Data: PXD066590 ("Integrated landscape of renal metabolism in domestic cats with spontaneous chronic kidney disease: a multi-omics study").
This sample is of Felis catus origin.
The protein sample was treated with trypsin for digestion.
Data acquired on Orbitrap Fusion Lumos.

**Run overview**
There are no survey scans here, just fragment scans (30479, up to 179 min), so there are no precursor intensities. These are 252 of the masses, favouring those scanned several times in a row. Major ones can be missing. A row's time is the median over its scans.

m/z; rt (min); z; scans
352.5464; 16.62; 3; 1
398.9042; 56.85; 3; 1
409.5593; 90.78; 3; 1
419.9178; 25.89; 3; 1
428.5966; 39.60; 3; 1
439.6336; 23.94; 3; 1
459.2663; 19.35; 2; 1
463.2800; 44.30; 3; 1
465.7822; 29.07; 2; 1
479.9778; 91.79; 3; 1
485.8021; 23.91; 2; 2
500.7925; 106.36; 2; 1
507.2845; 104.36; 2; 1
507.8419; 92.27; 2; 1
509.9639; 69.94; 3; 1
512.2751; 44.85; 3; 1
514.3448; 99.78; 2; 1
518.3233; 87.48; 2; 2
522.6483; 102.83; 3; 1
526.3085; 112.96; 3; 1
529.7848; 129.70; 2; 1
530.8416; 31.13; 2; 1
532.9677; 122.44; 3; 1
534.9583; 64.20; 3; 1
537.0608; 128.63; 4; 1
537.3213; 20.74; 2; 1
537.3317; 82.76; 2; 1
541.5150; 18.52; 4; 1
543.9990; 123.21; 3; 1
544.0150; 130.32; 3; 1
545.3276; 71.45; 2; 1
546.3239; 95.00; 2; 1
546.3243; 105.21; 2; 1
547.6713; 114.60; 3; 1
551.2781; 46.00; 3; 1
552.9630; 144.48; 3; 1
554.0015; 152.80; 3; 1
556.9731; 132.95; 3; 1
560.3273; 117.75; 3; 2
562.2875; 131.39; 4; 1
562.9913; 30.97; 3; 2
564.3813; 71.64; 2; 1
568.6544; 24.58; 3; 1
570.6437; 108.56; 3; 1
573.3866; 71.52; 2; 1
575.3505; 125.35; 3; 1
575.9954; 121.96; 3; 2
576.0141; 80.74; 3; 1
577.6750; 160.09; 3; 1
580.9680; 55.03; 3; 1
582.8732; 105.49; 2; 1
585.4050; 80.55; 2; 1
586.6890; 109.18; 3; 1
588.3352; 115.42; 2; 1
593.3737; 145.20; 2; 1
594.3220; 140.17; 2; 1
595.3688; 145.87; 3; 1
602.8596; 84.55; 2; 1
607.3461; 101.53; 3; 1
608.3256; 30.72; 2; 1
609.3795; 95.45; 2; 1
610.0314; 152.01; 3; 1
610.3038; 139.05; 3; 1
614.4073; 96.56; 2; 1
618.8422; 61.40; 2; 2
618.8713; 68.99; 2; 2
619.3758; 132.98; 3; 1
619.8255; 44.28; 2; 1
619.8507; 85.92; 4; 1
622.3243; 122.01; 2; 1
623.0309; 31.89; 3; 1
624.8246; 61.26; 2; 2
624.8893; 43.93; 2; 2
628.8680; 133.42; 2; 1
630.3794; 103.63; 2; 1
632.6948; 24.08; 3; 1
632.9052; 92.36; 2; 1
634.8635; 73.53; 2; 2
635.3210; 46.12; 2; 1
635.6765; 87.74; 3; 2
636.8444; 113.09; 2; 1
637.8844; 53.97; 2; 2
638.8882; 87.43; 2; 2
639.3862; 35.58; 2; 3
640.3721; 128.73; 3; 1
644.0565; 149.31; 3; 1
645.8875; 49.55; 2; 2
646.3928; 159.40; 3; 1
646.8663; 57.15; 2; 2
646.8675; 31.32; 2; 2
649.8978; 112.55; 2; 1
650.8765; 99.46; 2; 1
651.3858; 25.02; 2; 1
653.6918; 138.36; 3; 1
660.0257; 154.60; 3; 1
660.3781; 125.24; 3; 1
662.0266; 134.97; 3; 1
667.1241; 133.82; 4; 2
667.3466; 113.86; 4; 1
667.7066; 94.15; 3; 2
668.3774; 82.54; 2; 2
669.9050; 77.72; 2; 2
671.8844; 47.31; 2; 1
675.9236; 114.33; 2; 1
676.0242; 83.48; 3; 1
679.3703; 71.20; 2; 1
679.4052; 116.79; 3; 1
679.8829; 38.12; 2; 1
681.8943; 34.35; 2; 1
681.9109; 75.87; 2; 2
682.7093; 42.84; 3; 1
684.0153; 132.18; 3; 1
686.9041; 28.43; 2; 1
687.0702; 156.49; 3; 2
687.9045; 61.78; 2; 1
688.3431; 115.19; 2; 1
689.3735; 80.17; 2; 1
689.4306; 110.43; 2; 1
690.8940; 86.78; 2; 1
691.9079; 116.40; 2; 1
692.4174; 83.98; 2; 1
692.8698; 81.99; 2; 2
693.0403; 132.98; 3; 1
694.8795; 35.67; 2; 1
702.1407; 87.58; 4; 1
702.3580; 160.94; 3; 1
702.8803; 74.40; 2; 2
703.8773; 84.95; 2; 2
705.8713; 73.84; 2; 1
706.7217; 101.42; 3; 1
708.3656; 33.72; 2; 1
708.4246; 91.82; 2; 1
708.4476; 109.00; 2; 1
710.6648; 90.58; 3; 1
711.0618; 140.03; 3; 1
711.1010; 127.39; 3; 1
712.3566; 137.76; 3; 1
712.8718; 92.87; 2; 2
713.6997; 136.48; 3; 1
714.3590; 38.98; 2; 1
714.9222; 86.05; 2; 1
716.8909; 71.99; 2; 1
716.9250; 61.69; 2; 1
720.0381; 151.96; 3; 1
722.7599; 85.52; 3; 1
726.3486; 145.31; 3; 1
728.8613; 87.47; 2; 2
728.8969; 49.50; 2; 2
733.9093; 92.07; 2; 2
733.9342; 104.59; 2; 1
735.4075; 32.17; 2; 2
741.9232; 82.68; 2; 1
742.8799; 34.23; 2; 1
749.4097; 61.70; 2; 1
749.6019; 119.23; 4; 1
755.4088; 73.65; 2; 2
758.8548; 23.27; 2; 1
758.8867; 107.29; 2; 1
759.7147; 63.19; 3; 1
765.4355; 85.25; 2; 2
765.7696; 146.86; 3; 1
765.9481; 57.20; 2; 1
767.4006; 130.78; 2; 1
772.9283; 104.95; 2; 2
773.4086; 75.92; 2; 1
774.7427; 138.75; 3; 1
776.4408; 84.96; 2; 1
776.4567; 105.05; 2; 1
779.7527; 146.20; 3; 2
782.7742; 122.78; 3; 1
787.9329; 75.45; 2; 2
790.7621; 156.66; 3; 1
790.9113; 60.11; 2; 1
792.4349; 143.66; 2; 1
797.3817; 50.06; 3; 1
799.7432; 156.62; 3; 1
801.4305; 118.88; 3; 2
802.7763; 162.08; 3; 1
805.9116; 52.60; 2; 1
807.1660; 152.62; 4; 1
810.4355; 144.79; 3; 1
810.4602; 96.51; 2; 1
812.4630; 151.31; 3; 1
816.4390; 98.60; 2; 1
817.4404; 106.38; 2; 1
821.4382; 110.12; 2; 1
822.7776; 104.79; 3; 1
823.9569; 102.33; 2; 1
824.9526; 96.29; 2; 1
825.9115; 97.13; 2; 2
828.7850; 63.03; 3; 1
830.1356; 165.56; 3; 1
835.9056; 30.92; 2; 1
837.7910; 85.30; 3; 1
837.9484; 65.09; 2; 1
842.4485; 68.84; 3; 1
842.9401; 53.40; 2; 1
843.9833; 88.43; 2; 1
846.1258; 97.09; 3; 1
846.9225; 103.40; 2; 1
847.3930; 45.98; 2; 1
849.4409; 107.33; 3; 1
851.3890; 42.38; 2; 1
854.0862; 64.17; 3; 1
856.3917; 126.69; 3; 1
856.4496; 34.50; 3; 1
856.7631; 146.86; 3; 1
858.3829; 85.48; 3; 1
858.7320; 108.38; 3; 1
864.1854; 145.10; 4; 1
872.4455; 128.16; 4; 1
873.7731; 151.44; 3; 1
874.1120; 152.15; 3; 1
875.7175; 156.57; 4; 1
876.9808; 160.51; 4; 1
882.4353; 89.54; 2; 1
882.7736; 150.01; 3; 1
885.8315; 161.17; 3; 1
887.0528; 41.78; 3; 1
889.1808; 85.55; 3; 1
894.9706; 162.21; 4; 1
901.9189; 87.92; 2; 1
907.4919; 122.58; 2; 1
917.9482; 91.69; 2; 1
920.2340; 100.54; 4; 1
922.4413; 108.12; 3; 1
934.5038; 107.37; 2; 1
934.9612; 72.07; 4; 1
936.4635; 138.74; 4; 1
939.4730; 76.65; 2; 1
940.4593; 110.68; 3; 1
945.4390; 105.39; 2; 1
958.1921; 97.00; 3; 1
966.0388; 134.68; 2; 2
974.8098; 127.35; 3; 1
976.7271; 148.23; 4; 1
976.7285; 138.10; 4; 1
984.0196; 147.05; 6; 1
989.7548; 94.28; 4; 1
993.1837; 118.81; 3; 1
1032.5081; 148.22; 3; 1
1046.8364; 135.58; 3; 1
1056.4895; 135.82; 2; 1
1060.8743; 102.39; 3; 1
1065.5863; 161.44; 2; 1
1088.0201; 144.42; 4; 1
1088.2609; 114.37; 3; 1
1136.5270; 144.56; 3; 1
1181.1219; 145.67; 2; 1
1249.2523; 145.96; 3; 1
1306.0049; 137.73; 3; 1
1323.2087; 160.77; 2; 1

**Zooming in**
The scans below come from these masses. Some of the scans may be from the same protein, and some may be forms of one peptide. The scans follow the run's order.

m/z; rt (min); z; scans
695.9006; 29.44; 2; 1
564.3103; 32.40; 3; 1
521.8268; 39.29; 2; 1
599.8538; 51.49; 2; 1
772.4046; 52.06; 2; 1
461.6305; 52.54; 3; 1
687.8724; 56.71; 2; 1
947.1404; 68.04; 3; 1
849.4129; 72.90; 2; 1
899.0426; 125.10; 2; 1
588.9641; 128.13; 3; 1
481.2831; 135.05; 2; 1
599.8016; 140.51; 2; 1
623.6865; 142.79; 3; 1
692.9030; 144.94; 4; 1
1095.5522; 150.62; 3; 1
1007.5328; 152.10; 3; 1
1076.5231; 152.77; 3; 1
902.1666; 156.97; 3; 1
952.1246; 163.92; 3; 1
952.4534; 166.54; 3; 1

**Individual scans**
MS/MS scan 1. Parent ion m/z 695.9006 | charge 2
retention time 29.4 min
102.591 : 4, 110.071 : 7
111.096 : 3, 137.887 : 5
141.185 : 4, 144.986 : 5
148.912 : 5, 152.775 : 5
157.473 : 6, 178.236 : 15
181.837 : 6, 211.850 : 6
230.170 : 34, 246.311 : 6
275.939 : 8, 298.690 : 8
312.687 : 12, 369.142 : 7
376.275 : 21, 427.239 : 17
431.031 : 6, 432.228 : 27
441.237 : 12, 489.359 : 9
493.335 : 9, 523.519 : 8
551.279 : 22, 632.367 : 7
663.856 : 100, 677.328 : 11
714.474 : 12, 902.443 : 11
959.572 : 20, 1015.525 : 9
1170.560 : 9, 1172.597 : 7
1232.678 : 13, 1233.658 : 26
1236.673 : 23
Peak annotations:
m/z 376.275: y1
m/z 489.359: y2
m/z 714.474: y4
m/z 959.572: y7
m/z 432.228: b2
m/z 677.328: b5
m/z 902.443: b7
m/z 1015.525: b8
m/z 230.170: intact tag
Sequence: [TMT6plex]-SDTSGPQIK[TMT6plex] (confidence 0.98)

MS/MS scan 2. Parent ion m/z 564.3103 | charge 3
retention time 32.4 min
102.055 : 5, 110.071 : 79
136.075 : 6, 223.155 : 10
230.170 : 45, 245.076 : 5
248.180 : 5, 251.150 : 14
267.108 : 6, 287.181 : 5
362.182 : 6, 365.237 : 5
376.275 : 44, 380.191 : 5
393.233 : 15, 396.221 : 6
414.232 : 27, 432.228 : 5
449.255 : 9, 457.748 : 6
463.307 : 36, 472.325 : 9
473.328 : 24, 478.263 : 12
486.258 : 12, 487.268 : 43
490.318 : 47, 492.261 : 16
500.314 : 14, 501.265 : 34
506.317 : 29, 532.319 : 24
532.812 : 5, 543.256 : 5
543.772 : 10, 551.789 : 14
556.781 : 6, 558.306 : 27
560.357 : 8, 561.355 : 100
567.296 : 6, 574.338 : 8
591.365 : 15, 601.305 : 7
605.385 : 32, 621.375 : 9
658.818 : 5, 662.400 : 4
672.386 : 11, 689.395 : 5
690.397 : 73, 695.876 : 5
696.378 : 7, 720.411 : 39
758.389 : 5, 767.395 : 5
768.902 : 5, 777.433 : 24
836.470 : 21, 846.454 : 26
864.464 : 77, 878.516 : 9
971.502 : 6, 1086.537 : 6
Peak annotations:
m/z 376.275: y1
m/z 490.318: y2
m/z 561.355: y3
m/z 690.397: y4
m/z 414.232: y5++
m/z 457.748: y6++
m/z 971.502: y7
m/z 486.258: y7++
m/z 1086.537: y8
m/z 543.772: y8++
m/z 393.233: b1
m/z 506.317: b2
m/z 605.385: b3
m/z 720.411: b4
m/z 777.433: b5
m/z 864.464: b6
m/z 501.265: b7++
m/z 601.305: b9++
m/z 672.386: y4-H2O
m/z 846.454: b6-H2O
m/z 492.261: b7-H2O++
m/z 556.781: b8-H2O++
m/z 365.237: a1
m/z 836.470: a6
m/z 558.306: prec-H2O+++
m/z 267.108: internal HE
m/z 102.055: imm(E)
m/z 110.071: imm(H)
m/z 136.075: imm(Y)
m/z 230.170: intact tag
Sequence: [TMT6plex]-YIVN[Deamidated]GSHEANK[TMT6plex] (confidence 0.99)

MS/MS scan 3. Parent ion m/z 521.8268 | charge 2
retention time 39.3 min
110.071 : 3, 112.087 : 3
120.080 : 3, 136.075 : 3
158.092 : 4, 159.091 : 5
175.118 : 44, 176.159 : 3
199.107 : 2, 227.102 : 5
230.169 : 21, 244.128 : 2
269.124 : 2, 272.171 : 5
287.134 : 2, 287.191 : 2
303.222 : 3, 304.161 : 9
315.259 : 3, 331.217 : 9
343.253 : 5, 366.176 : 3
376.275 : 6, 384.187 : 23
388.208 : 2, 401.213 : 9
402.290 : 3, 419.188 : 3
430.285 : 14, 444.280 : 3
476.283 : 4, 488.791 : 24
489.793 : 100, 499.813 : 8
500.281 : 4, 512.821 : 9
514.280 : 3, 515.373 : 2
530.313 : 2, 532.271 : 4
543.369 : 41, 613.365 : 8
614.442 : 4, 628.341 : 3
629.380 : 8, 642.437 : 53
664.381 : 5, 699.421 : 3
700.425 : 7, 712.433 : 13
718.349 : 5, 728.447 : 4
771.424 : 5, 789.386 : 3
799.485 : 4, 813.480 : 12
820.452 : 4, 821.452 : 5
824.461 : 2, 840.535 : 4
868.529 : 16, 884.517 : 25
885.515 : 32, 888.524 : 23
Peak annotations:
m/z 175.118: y1
m/z 304.161: y2
m/z 401.213: y3
m/z 500.281: y4
m/z 613.365: y5
m/z 712.433: y6
m/z 331.217: b1
m/z 430.285: b2
m/z 543.369: b3
m/z 642.437: b4
m/z 868.529: b6
m/z 158.092: y1-NH3
m/z 287.134: y2-NH3
m/z 384.187: y3-NH3
m/z 303.222: a1
m/z 402.290: a2
m/z 515.373: a3
m/z 614.442: a4
m/z 840.535: a6
m/z 512.821: prec-H2O++
m/z 199.107: internal PE-CO
m/z 227.102: internal PE
m/z 112.087: imm(R-NH3)
m/z 230.169: intact tag
Sequence: [TMT6plex]-TVLVPER (confidence 0.99)

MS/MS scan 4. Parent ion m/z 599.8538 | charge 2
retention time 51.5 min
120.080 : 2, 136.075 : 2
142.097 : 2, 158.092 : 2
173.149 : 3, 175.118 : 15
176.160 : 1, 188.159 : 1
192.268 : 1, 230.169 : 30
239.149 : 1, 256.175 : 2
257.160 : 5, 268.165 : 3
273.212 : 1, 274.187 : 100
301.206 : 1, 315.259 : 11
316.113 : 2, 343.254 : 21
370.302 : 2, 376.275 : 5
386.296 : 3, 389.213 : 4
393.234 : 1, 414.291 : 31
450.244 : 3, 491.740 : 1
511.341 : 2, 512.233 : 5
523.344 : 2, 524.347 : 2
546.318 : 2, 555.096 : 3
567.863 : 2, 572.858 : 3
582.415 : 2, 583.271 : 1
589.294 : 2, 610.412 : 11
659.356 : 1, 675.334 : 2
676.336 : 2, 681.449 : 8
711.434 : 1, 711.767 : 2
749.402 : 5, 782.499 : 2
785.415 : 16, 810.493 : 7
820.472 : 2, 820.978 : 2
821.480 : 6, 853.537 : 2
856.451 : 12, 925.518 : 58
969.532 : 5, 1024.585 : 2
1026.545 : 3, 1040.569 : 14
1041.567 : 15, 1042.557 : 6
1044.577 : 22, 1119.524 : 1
Peak annotations:
m/z 175.118: y1
m/z 274.187: y2
m/z 389.213: y3
m/z 589.294: y5
m/z 785.415: y7
m/z 856.451: y8
m/z 343.254: b1
m/z 414.291: b2
m/z 511.341: b3
m/z 610.412: b4
m/z 681.449: b5
m/z 810.493: b6
m/z 925.518: b7
m/z 1024.585: b8
m/z 158.092: y1-NH3
m/z 256.175: y2-H2O
m/z 257.160: y2-NH3
m/z 315.259: a1
m/z 386.296: a2
m/z 582.415: a4
m/z 782.499: a6
m/z 268.165: internal APV
m/z 316.113: internal AED
m/z 512.233: internal PVAED
m/z 230.169: intact tag
Sequence: [TMT6plex]-LAPVAEDVR (confidence 0.99)

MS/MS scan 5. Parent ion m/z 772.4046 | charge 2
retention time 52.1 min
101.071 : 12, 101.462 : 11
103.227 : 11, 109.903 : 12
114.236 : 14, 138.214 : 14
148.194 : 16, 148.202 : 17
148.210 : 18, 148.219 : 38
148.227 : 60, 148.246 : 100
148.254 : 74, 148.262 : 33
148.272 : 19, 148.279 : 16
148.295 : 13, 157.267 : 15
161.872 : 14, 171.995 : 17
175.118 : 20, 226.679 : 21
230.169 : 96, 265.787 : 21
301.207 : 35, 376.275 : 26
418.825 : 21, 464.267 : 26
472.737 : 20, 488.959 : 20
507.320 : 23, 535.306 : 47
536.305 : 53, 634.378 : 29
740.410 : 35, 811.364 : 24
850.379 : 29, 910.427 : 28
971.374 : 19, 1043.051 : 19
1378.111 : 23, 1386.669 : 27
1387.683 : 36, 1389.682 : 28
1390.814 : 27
Peak annotations:
m/z 376.275: y1
m/z 536.305: y2
m/z 811.364: y4
m/z 910.427: y5
m/z 301.207: b1
m/z 464.267: b2
m/z 535.306: b3
m/z 634.378: b4
m/z 507.320: a3
m/z 230.169: intact tag
Sequence: [TMT6plex]-AYAVVC[Carbamidomethyl]DC[Carbamidomethyl]K[TMT6plex] (confidence 0.99)

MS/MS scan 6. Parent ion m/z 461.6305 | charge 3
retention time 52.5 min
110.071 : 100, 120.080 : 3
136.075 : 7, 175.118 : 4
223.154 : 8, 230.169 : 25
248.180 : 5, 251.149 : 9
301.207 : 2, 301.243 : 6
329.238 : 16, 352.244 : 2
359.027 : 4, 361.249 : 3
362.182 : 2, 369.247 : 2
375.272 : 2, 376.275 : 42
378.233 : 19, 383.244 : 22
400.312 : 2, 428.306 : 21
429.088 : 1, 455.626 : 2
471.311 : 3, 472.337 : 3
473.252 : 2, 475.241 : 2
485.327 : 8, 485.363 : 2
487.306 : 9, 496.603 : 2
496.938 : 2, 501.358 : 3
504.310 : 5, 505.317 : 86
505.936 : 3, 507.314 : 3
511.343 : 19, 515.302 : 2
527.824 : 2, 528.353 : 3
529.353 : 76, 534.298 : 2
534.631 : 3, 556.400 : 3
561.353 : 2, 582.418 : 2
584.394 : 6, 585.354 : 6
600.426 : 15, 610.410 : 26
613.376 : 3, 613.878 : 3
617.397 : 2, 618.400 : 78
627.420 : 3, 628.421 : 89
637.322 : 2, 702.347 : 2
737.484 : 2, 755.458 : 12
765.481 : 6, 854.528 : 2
Peak annotations:
m/z 376.275: y1
m/z 505.317: y2
m/z 618.400: y3
m/z 755.458: y4
m/z 378.233: y4++
m/z 854.528: y5
m/z 527.824: y7++
m/z 329.238: b1
m/z 428.306: b2
m/z 529.353: b3
m/z 628.421: b4
m/z 765.481: b5
m/z 383.244: b5++
m/z 504.310: b7++
m/z 487.306: y2-H2O
m/z 511.343: b3-H2O
m/z 610.410: b4-H2O
m/z 301.243: a1
m/z 400.312: a2
m/z 501.358: a3
m/z 600.426: a4
m/z 737.484: a5
m/z 455.626: prec-H2O+++
m/z 223.154: internal HL-CO
m/z 251.149: internal HL
m/z 110.071: imm(H)
m/z 230.169: intact tag
Sequence: [TMT6plex]-VVTVHLEK[TMT6plex] (confidence 0.99)

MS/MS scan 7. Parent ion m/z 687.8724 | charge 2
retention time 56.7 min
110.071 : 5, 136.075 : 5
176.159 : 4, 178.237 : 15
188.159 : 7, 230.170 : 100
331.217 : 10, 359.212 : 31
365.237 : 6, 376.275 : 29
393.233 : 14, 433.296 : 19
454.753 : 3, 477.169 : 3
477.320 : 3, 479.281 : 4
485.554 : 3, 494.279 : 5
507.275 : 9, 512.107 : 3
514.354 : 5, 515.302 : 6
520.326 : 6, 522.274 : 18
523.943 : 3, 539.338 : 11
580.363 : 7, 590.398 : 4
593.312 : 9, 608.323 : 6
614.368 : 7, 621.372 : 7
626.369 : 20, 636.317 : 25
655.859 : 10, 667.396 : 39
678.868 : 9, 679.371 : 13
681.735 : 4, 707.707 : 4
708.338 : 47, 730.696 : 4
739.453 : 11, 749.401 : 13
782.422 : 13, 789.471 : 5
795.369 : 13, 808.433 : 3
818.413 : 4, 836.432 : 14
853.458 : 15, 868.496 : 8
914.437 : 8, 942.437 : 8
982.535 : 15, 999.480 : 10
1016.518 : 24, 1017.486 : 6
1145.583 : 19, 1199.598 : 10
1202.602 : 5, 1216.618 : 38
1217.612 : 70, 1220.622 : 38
Peak annotations:
m/z 376.275: y1
m/z 433.296: y2
m/z 580.363: y3
m/z 667.396: y4
m/z 782.422: y5
m/z 853.458: y6
m/z 1016.518: y7
m/z 359.212: b1
m/z 522.274: b2
m/z 593.312: b3
m/z 708.338: b4
m/z 795.369: b5
m/z 942.437: b6
m/z 836.432: y6-NH3
m/z 331.217: a1
m/z 494.279: a2
m/z 914.437: a6
m/z 678.868: prec-H2O++
m/z 136.075: imm(Y)
m/z 230.170: intact tag
m/z 679.371: prec-H2O++ iso1
Sequence: [TMT6plex]-EYADSFGK[TMT6plex] (confidence 0.90)
Probably co-isolated: [TMT6plex]-YNELSYK[TMT6plex], charge 2, m/z 687.89; its peaks: b2 507.275, y2 539.338, y3 626.369, b3 636.317, y4 739.453, b4 749.401, y5 868.496, y6 982.535

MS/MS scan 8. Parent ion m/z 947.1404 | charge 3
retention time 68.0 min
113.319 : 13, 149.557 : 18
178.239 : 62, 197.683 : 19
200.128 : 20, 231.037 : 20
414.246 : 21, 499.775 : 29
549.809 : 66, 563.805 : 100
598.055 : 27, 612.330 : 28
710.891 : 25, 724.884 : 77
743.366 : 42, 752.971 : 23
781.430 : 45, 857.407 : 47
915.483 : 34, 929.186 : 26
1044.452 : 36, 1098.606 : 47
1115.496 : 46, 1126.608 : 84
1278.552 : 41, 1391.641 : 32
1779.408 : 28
Peak annotations:
m/z 414.246: y4
m/z 743.366: y7
m/z 1044.452: y10
m/z 1115.496: y11
m/z 1278.552: y12
m/z 1391.641: y13
m/z 857.407: y16++
m/z 499.775: b7++
m/z 1126.608: b8
m/z 563.805: b8++
m/z 612.330: b9++
m/z 724.884: b11++
m/z 781.430: b12++
m/z 1098.606: a8
Sequence: [TMT6plex]-IRGPEESQPPQLYAADDEEAPAAR (confidence 0.90)

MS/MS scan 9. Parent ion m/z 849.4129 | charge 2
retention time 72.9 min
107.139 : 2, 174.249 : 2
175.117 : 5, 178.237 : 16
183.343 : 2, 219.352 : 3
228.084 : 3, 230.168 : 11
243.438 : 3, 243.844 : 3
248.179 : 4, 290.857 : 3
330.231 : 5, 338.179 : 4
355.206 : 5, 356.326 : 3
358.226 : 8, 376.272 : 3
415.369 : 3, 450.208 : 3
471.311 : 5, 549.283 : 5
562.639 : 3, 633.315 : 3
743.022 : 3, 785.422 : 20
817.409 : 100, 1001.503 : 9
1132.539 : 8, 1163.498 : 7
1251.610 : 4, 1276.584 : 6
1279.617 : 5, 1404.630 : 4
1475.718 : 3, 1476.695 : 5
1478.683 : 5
Peak annotations:
m/z 175.117: y1
m/z 358.226: b1
m/z 471.311: b2
m/z 785.422: b5
m/z 1001.503: b7
m/z 1132.539: b8
m/z 1279.617: b9
m/z 355.206: y3-CH4SO
m/z 633.315: y5-CH4SO
m/z 1276.584: y11-CH4SO
m/z 330.231: a1
m/z 1251.610: a9
m/z 817.409: prec-CH4SO++
m/z 230.168: intact tag
Sequence: [TMT6plex]-QLAQDSEMFPM[Oxidation]R (confidence 0.98)

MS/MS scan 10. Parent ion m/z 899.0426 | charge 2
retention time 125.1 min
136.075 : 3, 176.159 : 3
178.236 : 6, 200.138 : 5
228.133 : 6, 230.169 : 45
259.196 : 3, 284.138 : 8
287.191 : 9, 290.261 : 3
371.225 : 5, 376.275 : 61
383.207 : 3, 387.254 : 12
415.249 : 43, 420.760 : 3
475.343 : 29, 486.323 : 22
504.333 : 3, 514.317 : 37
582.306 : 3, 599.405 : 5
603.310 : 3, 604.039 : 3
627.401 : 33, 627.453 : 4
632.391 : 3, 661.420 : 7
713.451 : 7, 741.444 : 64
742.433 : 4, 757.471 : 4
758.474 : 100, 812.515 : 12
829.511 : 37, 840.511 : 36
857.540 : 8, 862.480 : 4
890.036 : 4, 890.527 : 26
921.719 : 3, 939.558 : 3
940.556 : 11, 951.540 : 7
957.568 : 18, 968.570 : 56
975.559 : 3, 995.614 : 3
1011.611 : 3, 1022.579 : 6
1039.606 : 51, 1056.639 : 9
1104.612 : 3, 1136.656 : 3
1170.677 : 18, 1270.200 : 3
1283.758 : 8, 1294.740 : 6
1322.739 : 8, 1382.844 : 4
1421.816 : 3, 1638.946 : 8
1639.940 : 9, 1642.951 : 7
Peak annotations:
m/z 376.275: y1
m/z 475.343: y2
m/z 661.420: y3
m/z 758.474: y4
m/z 829.511: y5
m/z 957.568: y6
m/z 1056.639: y7
m/z 1170.677: y8
m/z 1283.758: y9
m/z 1382.844: y10
m/z 287.191: b1
m/z 415.249: b2
m/z 514.317: b3
m/z 627.401: b4
m/z 741.444: b5
m/z 840.511: b6
m/z 968.570: b7
m/z 1039.606: b8
m/z 1136.656: b9
m/z 1322.739: b10
m/z 1421.816: b11
m/z 951.540: b7-NH3
m/z 1022.579: b8-NH3
m/z 259.196: a1
m/z 387.254: a2
m/z 486.323: a3
m/z 599.405: a4
m/z 713.451: a5
m/z 812.515: a6
m/z 1011.611: a8
m/z 1294.740: a10
m/z 890.036: prec-H2O++
m/z 890.527: prec-NH3++
m/z 200.138: internal QV-CO
m/z 228.133: internal QV
m/z 284.138: internal PW
m/z 383.207: internal PWV
m/z 230.169: intact tag
Sequence: [TMT6plex]-GQVLNVQAPWVK[TMT6plex] (confidence 0.99)

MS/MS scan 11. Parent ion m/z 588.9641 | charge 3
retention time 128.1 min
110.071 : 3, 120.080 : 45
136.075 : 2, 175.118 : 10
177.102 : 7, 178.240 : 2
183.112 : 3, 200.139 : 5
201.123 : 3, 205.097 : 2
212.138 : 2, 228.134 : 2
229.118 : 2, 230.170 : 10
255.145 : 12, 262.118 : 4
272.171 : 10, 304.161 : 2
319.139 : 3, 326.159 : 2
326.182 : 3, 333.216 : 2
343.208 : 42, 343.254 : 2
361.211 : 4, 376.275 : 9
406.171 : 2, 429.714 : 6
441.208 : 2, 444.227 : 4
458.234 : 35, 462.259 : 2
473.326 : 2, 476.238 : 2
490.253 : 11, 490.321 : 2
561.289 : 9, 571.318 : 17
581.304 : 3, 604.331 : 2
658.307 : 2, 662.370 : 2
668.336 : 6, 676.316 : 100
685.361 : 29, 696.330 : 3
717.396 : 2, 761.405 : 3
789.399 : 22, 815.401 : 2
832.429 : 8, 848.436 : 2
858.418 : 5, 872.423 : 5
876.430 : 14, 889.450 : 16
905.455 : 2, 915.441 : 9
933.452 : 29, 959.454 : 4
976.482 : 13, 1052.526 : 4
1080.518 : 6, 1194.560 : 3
Peak annotations:
m/z 175.118: y1
m/z 272.171: y2
m/z 343.208: y3
m/z 458.234: y4
m/z 571.318: y5
m/z 685.361: y6
m/z 832.429: y7
m/z 889.450: y8
m/z 976.482: y9
m/z 361.211: b1
m/z 490.253: b2
m/z 561.289: b3
m/z 676.316: b4
m/z 789.399: b5
m/z 876.430: b6
m/z 933.452: b7
m/z 1080.518: b8
m/z 1194.560: b9
m/z 255.145: y2-NH3
m/z 326.182: y3-NH3
m/z 441.208: y4-NH3
m/z 668.336: y6-NH3
m/z 815.401: y7-NH3
m/z 872.423: y8-NH3
m/z 959.454: y9-NH3
m/z 658.307: b4-H2O
m/z 858.418: b6-H2O
m/z 915.441: b7-H2O
m/z 333.216: a1
m/z 462.259: a2
m/z 761.405: a5
m/z 848.436: a6
m/z 905.455: a7
m/z 1052.526: a8
m/z 177.102: internal GF-CO
m/z 183.112: internal LS-H2O
m/z 200.139: internal NI-CO
m/z 201.123: internal LS
m/z 205.097: internal GF
m/z 228.134: internal NI
m/z 229.118: internal DL
m/z 262.118: internal FN
m/z 319.139: internal GFN
m/z 406.171: internal SGFN
m/z 120.080: imm(F)
m/z 230.170: intact tag
Sequence: [TMT6plex]-MEADLSGFNIDAPR (confidence 0.99)

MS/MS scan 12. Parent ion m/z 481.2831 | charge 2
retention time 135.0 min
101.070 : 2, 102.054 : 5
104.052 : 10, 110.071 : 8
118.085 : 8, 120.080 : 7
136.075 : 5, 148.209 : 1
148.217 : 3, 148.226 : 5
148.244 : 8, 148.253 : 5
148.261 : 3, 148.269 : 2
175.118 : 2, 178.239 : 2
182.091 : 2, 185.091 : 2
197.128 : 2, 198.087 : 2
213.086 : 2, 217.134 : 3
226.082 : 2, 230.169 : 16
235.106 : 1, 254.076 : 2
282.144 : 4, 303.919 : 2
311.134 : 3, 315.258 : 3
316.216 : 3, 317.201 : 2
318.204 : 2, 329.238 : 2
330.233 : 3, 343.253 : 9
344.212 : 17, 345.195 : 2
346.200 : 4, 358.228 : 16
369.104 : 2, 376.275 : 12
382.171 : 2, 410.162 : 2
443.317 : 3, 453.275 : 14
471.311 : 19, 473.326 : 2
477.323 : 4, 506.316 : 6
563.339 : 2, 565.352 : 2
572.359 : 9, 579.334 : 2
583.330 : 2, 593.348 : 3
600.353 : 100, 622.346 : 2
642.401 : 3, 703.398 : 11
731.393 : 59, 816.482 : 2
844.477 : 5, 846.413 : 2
Peak annotations: no assignments
Sequence: no reliable match

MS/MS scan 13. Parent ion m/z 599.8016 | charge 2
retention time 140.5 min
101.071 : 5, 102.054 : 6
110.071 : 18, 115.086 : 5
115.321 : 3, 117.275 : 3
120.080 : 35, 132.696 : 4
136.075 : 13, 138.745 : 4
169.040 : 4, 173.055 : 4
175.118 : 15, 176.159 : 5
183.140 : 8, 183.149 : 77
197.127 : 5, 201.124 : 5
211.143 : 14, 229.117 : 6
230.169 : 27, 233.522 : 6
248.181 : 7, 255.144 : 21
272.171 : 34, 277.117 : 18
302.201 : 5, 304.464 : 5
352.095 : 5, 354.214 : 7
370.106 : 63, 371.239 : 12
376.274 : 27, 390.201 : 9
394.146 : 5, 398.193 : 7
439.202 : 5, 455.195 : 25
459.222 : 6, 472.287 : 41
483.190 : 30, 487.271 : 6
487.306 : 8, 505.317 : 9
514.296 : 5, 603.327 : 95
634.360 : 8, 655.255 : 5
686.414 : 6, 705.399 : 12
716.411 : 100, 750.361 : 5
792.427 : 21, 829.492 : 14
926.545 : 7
Peak annotations: no assignments
Sequence: unknown

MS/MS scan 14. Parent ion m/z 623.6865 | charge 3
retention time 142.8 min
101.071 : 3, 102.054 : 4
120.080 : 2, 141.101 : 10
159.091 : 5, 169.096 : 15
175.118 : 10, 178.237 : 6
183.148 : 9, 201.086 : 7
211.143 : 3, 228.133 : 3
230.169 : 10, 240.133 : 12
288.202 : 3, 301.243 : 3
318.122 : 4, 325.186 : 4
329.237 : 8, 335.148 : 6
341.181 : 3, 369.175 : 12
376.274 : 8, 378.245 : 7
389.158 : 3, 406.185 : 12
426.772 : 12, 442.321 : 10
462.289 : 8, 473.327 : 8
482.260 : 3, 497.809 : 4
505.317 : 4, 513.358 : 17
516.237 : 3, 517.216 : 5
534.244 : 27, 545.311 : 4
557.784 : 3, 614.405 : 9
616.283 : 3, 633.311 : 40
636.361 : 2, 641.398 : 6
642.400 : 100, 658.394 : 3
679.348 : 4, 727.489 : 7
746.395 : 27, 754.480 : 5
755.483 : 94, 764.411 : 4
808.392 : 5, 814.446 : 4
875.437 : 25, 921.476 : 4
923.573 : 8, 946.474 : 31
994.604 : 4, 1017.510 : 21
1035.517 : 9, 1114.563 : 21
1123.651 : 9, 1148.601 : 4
Peak annotations:
m/z 175.118: y1
m/z 335.148: y2
m/z 406.185: y3
m/z 534.244: y4
m/z 633.311: y5
m/z 746.395: y6
m/z 875.437: y7
m/z 946.474: y8
m/z 1017.510: y9
m/z 1114.563: y10
m/z 557.784: y10++
m/z 329.237: b1
m/z 442.321: b2
m/z 513.358: b3
m/z 642.400: b4
m/z 755.483: b5
m/z 923.573: b7
m/z 994.604: b8
m/z 1123.651: b9
m/z 318.122: y2-NH3
m/z 389.158: y3-NH3
m/z 516.237: y4-H2O
m/z 517.216: y4-NH3
m/z 616.283: y5-NH3
m/z 301.243: a1
m/z 614.405: a4
m/z 727.489: a5
m/z 141.101: internal PA-CO
m/z 169.096: internal PA
m/z 183.148: internal LP-CO
m/z 201.086: internal AE
m/z 211.143: internal LP
m/z 228.133: internal VQ
m/z 240.133: internal PAA
m/z 369.175: internal PAAE
m/z 482.260: internal PAAEL
m/z 101.071: imm(Q)
m/z 102.054: imm(E)
m/z 230.169: intact tag
Sequence: [TMT6plex]-VLAELPAAELVQAC[Carbamidomethyl]R (confidence 0.99)

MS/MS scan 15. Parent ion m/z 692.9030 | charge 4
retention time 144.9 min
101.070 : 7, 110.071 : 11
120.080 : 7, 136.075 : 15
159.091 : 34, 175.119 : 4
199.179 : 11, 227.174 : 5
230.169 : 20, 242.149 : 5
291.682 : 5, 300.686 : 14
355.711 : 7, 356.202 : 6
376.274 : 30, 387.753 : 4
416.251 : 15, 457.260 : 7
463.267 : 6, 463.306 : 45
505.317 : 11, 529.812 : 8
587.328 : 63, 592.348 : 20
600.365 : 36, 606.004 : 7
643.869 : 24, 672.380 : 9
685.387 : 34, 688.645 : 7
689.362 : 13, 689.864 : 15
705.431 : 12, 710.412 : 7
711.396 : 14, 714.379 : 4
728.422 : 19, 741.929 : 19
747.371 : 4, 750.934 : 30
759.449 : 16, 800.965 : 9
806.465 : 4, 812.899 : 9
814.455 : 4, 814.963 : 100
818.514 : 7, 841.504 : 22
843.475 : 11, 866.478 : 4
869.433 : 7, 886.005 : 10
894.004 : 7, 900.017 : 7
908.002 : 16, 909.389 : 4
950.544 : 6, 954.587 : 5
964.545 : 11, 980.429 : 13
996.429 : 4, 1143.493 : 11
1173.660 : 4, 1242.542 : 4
Peak annotations:
m/z 376.274: y1
m/z 463.306: y2
m/z 600.365: y3
m/z 300.686: y3++
m/z 728.422: y4
m/z 841.504: y5
m/z 954.587: y6
m/z 741.929: y10++
m/z 416.251: b3++
m/z 529.812: b5++
m/z 587.328: b6++
m/z 643.869: b7++
m/z 750.934: b9++
m/z 814.963: b10++
m/z 908.002: b11++
m/z 964.545: b12++
m/z 291.682: y3-H2O++
m/z 710.412: y4-H2O
m/z 711.396: y4-NH3
m/z 355.711: y4-H2O++
m/z 356.202: y4-NH3++
m/z 685.387: b8-H2O++
m/z 688.645: prec-NH3++++
m/z 199.179: internal LI-CO
m/z 227.174: internal LI
m/z 242.149: internal LQ
m/z 101.070: imm(Q)
m/z 110.071: imm(H)
m/z 159.091: imm(W)
m/z 230.169: intact tag
Sequence: [TMT6plex]-EK[TMT6plex]DNIDITLQWLIQHSK[TMT6plex] (confidence 0.99)

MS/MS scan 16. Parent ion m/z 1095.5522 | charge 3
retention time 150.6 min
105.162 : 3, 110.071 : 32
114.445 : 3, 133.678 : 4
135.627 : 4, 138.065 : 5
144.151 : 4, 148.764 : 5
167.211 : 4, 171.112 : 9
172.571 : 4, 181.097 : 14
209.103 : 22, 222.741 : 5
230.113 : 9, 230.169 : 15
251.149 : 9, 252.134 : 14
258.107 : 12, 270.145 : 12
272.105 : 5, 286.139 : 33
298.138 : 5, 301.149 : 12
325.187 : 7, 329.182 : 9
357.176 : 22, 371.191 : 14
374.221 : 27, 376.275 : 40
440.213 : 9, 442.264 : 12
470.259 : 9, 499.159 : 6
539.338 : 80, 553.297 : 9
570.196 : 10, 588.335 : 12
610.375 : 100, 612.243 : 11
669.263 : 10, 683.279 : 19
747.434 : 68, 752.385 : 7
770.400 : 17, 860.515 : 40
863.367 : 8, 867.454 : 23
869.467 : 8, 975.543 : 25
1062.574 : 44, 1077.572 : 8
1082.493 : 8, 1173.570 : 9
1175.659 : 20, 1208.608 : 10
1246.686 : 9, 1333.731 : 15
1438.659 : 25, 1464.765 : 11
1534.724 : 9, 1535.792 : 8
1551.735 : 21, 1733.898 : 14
Peak annotations:
m/z 376.275: y1
m/z 539.338: y2
m/z 610.375: y3
m/z 747.434: y4
m/z 374.221: y4++
m/z 860.515: y5
m/z 975.543: y6
m/z 1062.574: y7
m/z 1175.659: y8
m/z 588.335: y8++
m/z 1246.686: y9
m/z 1333.731: y10
m/z 1464.765: y11
m/z 1535.792: y12
m/z 1733.898: y14
m/z 867.454: y14++
m/z 171.112: b2
m/z 286.139: b3
m/z 357.176: b4
m/z 470.259: b5
m/z 770.400: b8
m/z 869.467: b9
m/z 1077.572: b11
m/z 1208.608: b12
m/z 1438.659: b14
m/z 1551.735: b15
m/z 553.297: b6-H2O
m/z 752.385: b8-H2O
m/z 1534.724: b15-NH3
m/z 329.182: a4
m/z 442.264: a5
m/z 209.103: internal AH
m/z 230.113: internal TQ
m/z 251.149: internal LH
m/z 252.134: internal PTA-H2O
m/z 258.107: internal ADA
m/z 270.145: internal PTA
m/z 301.149: internal TQA
m/z 371.191: internal ADAL
m/z 499.159: internal HMDD
m/z 110.071: imm(H)
m/z 230.169: intact tag
Sequence: VADALTQAVAHMDDLPTAMSALSDLHAYK[TMT6plex] (confidence 0.99)

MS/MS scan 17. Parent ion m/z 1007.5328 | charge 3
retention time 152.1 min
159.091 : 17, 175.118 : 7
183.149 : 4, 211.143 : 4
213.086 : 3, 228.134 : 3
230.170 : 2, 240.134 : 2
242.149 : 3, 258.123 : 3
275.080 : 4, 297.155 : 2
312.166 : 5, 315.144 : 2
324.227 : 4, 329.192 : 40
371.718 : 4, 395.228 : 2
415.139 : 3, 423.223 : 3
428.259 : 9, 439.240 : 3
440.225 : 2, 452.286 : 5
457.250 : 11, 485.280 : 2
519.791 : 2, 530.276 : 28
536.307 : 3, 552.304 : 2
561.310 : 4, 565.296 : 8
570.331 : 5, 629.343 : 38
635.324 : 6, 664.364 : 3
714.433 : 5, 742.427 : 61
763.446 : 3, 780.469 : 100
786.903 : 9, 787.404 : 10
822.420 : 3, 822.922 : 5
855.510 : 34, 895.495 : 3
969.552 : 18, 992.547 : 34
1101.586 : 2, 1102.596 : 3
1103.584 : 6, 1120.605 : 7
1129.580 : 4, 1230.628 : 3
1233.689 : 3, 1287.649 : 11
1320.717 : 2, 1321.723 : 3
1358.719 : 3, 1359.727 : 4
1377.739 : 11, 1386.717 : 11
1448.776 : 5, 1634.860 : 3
Peak annotations:
m/z 175.118: y1
m/z 329.192: y3
m/z 457.250: y4
m/z 570.331: y5
m/z 780.469: y7
m/z 895.495: y8
m/z 992.547: y9
m/z 1120.605: y10
m/z 1233.689: y11
m/z 1320.717: y12
m/z 1377.739: y13
m/z 1448.776: y14
m/z 1634.860: y15
m/z 530.276: b4
m/z 629.343: b5
m/z 742.427: b6
m/z 855.510: b7
m/z 969.552: b8
m/z 1129.580: b9
m/z 1230.628: b10
m/z 1287.649: b11
m/z 1386.717: b12
m/z 312.166: y3-NH3
m/z 439.240: y4-H2O
m/z 440.225: y4-NH3
m/z 763.446: y7-NH3
m/z 1102.596: y10-H2O
m/z 1103.584: y10-NH3
m/z 1359.727: y13-H2O
m/z 714.433: a6
m/z 1101.586: a9
m/z 1358.719: a12
m/z 183.149: internal PL-CO
m/z 211.143: internal PL
m/z 213.086: internal PD
m/z 228.134: internal IN
m/z 242.149: internal LQ
m/z 258.123: internal WA
m/z 275.080: internal NC[Carbamidomethyl]
m/z 315.144: internal WAG
m/z 324.227: internal PLL
m/z 423.223: internal PDPL
m/z 452.286: internal PLLQ
m/z 536.307: internal PDPLL
m/z 664.364: internal PDPLLQ
m/z 159.091: imm(W)
m/z 230.170: intact tag
m/z 1321.723: y12 iso1
Sequence: [TMT6plex]-GGADVIINC[Carbamidomethyl]TGVWAGSLQPDPLLQPGR (confidence 0.99)

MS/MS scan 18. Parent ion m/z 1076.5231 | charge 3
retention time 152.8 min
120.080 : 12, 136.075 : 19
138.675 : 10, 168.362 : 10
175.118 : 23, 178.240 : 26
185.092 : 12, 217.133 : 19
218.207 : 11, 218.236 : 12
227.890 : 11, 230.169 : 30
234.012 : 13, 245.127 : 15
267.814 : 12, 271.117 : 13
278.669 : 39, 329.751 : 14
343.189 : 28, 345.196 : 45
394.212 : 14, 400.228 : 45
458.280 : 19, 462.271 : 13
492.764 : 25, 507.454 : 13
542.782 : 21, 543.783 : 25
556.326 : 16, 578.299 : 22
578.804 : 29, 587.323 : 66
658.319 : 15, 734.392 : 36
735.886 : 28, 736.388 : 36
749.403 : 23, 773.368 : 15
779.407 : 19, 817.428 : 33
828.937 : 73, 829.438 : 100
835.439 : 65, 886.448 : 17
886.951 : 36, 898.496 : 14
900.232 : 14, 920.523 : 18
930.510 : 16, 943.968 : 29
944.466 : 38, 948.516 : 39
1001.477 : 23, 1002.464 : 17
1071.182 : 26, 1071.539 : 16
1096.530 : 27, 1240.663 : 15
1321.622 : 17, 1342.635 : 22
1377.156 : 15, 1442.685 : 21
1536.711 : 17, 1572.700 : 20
Peak annotations:
m/z 175.118: y1
m/z 400.228: y3
m/z 556.326: y4
m/z 278.669: y4++
m/z 343.189: y5++
m/z 492.764: y8++
m/z 735.886: y12++
m/z 779.407: y13++
m/z 828.937: y14++
m/z 886.448: y15++
m/z 943.968: y16++
m/z 1001.477: y17++
m/z 345.196: b1
m/z 458.280: b2
m/z 587.323: b3
m/z 734.392: b4
m/z 835.439: b5
m/z 948.516: b6
m/z 1096.530: y9-NH3
m/z 817.428: b5-H2O
m/z 930.510: b6-H2O
m/z 920.523: a6
m/z 185.092: internal SP
m/z 217.133: internal PF-CO
m/z 245.127: internal PF
m/z 120.080: imm(F)
m/z 136.075: imm(Y)
m/z 230.169: intact tag
m/z 736.388: y12++ iso1
m/z 829.438: y14++ iso1
m/z 886.951: y15++ iso1
m/z 944.466: y16++ iso1
Sequence: [TMT6plex]-DLEFTIYDDDDVSPFLEGLEERPQR (confidence 0.99)

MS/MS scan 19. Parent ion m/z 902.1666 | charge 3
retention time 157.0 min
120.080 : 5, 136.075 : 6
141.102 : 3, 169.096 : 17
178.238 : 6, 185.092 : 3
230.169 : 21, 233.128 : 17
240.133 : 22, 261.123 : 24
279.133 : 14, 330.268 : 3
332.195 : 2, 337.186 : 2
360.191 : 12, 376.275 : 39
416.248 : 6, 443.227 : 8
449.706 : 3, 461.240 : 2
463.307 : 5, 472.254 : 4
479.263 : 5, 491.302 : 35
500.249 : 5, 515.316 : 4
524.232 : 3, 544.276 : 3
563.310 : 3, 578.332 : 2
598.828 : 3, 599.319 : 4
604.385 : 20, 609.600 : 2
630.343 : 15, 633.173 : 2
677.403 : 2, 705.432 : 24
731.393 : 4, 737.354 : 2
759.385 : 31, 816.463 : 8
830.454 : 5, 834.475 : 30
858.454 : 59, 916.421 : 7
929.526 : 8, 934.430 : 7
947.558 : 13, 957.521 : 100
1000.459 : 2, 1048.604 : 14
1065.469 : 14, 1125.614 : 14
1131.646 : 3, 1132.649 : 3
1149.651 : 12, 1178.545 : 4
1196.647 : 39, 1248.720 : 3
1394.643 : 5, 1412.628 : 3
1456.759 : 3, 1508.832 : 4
Peak annotations:
m/z 376.275: y1
m/z 491.302: y2
m/z 604.385: y3
m/z 705.432: y4
m/z 834.475: y5
m/z 947.558: y6
m/z 1048.604: y7
m/z 1149.651: y8
m/z 1248.720: y9
m/z 1508.832: y11
m/z 416.248: b1
m/z 515.316: b2
m/z 630.343: b3
m/z 759.385: b4
m/z 858.454: b5
m/z 957.521: b6
m/z 1125.614: b8
m/z 1196.647: b9
m/z 1456.759: b11
m/z 816.463: y5-H2O
m/z 1131.646: y8-H2O
m/z 731.393: a4
m/z 830.454: a5
m/z 929.526: a6
m/z 141.102: internal PA-CO
m/z 169.096: internal PA
m/z 233.128: internal PY-CO
m/z 240.133: internal PAA
m/z 261.123: internal PY
m/z 337.186: internal PAAP
m/z 360.191: internal PYV
m/z 461.240: internal PYVT
m/z 500.249: internal PAAPY
m/z 599.319: internal PAAPYV
m/z 136.075: imm(Y)
m/z 230.169: intact tag
m/z 1132.649: y8-H2O iso1
Sequence: [TMT6plex]-WVDEVVPAAPYVTTLETLDK[TMT6plex] (confidence 0.99)

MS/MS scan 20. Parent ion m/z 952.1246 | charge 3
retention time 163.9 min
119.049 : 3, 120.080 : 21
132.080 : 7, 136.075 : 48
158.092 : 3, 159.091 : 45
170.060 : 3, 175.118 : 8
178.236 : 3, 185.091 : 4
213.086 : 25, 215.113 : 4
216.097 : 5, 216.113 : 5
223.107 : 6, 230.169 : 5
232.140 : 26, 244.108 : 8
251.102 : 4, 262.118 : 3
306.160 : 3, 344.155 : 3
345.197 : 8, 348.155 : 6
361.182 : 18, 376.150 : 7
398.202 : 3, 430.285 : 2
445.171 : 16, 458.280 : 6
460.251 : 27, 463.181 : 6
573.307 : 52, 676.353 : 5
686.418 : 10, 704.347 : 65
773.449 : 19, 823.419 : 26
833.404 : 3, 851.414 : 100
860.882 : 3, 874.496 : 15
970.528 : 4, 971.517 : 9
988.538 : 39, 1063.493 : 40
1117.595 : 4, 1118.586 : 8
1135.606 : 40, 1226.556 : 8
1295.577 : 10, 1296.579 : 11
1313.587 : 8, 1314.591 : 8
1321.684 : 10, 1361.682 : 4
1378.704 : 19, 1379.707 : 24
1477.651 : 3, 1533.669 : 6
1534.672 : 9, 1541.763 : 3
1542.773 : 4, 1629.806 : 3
Peak annotations:
m/z 175.118: y1
m/z 232.140: y2
m/z 361.182: y3
m/z 460.251: y4
m/z 686.418: y6
m/z 773.449: y7
m/z 874.496: y8
m/z 988.538: y9
m/z 1135.606: y10
m/z 1321.684: y11
m/z 1378.704: y12
m/z 1541.763: y13
m/z 345.197: b1
m/z 458.280: b2
m/z 573.307: b3
m/z 704.347: b4
m/z 851.414: b5
m/z 1063.493: b7
m/z 1226.556: b8
m/z 1313.587: b9
m/z 1533.669: b11
m/z 158.092: y1-NH3
m/z 215.113: y2-NH3
m/z 344.155: y3-NH3
m/z 970.528: y9-H2O
m/z 971.517: y9-NH3
m/z 1117.595: y10-H2O
m/z 1118.586: y10-NH3
m/z 1361.682: y12-NH3
m/z 833.404: b5-H2O
m/z 1295.577: b9-H2O
m/z 430.285: a2
m/z 676.353: a4
m/z 823.419: a5
m/z 185.091: internal PD-CO
m/z 213.086: internal PD
m/z 216.097: internal NT
m/z 216.113: internal GW-CO
m/z 223.107: internal YS-CO
m/z 244.108: internal GW
m/z 251.102: internal YS
m/z 262.118: internal FN
m/z 376.150: internal PDY
m/z 463.181: internal PDYS
m/z 120.080: imm(F)
m/z 136.075: imm(Y)
m/z 159.091: imm(W)
m/z 230.169: intact tag
m/z 1296.579: b9-H2O iso1
m/z 1314.591: b9 iso1
m/z 1379.707: y12 iso1
m/z 1534.672: b11 iso1
m/z 1542.773: y13 iso1
Sequence: [TMT6plex]-DLDMFPDYSYGWFNTSLIVEGR (confidence 0.99)

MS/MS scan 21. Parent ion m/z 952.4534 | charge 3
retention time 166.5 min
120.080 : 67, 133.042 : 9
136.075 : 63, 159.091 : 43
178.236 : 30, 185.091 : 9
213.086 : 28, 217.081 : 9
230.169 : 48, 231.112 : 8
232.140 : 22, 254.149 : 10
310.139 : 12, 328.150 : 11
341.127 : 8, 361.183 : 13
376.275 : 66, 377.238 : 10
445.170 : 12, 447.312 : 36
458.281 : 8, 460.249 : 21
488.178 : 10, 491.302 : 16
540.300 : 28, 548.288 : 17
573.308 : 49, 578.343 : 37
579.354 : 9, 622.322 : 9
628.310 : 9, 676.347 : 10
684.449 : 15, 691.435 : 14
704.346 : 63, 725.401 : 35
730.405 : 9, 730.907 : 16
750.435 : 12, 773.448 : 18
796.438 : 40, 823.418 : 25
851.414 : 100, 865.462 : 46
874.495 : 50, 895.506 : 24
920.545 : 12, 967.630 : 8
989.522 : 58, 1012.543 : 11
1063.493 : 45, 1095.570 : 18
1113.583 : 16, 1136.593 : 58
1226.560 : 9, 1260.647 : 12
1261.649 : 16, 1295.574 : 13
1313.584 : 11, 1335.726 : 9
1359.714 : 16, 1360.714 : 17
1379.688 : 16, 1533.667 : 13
Compared with scan 20, the neutral mass is about 0.99 Da heavier. The peaks in common include that scan's b8, b9, b11, y2, y3, y4, y7 and y8. Moved by the same mass: scan 20's y9 to 989.522, y10 to 1136.593, y12 to 1379.688.
Peak annotations:
m/z 232.140: y2
m/z 361.183: y3
m/z 460.249: y4
m/z 773.448: y7
m/z 874.495: y8
m/z 989.522: y9
m/z 1136.593: y10
m/z 1379.688: y12
m/z 458.281: b2
m/z 573.308: b3
m/z 704.346: b4
m/z 851.414: b5
m/z 1063.493: b7
m/z 1226.560: b8
m/z 1313.584: b9
m/z 1533.667: b11
m/z 1295.574: b9-H2O
m/z 676.347: a4
m/z 823.418: a5
m/z 185.091: internal PD-CO
m/z 213.086: internal PD
m/z 217.081: internal N[Deamidated]T
m/z 120.080: imm(F)
m/z 136.075: imm(Y)
m/z 159.091: imm(W)
m/z 230.169: intact tag
Sequence: [TMT6plex]-DLDMFPDYSYGWFN[Deamidated]TSLIVEGR (confidence 0.99)

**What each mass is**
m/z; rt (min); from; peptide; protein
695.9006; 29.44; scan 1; [TMT6plex]-SDTSGPQIK[TMT6plex]; NUDC
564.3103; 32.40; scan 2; [TMT6plex]-YIVN[Deamidated]GSHEANK[TMT6plex]; EIF5
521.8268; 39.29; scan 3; [TMT6plex]-TVLVPER; WBP1L
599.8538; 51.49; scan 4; [TMT6plex]-LAPVAEDVR; APOA4
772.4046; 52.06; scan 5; [TMT6plex]-AYAVVC[Carbamidomethyl]DC[Carbamidomethyl]K[TMT6plex]; CDC42BPB
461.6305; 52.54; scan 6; [TMT6plex]-VVTVHLEK[TMT6plex]; NUDC
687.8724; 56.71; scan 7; [TMT6plex]-EYADSFGK[TMT6plex]; PCYT2
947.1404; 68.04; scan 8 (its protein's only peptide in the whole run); [TMT6plex]-IRGPEESQPPQLYAADDEEAPAAR; EXOSC6 (rests on one peptide)
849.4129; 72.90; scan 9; [TMT6plex]-QLAQDSEMFPM[Oxidation]R; DDO
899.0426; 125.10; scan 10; [TMT6plex]-GQVLNVQAPWVK[TMT6plex]; DDO
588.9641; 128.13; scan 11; [TMT6plex]-MEADLSGFNIDAPR; WBP1L
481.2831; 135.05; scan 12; unknown; -
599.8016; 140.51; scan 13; unknown; -
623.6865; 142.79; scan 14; [TMT6plex]-VLAELPAAELVQAC[Carbamidomethyl]R; FBXO2
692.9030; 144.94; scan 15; [TMT6plex]-EK[TMT6plex]DNIDITLQWLIQHSK[TMT6plex]; ARL8B
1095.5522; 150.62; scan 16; VADALTQAVAHMDDLPTAMSALSDLHAYK[TMT6plex]; HBA (or a close relative)
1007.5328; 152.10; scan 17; [TMT6plex]-GGADVIINC[Carbamidomethyl]TGVWAGSLQPDPLLQPGR; DAO
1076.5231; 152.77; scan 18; [TMT6plex]-DLEFTIYDDDDVSPFLEGLEERPQR; PSMA1
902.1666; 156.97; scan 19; [TMT6plex]-WVDEVVPAAPYVTTLETLDK[TMT6plex]; PCYT2
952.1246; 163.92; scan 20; [TMT6plex]-DLDMFPDYSYGWFNTSLIVEGR; DAO
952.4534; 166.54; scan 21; [TMT6plex]-DLDMFPDYSYGWFN[Deamidated]TSLIVEGR; DAO

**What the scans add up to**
- Scans 1 and 6: 2 peptides of Nuclear migration protein nudC (NUDC, A0ABI8A7A7). These scans cover residues 97-105 and 241-248 of its 332 residues.
- Scans 3 and 11: 2 peptides of Sidoreflexin (WBP1L, A0ABI7XDH8). These scans cover residues 16-29 and 50-56 of its 366 residues.
- Scans 7 and 19: 2 peptides of ethanolamine-phosphate cytidylyltransferase (PCYT2, A0ABI7YH40). These scans cover residues 53-72 and 140-147 of its 357 residues.
- Scans 9 and 10: 2 peptides of D-aspartate oxidase (DDO, A0ABI7VYI5). These scans cover residues 222-245 of its 375 residues.
- Scans 17, 20 and 21: 2 peptides of D-amino-acid oxidase (DAO, A0ABI8ACL7). These scans cover residues 121-142 and 173-199 of its 447 residues.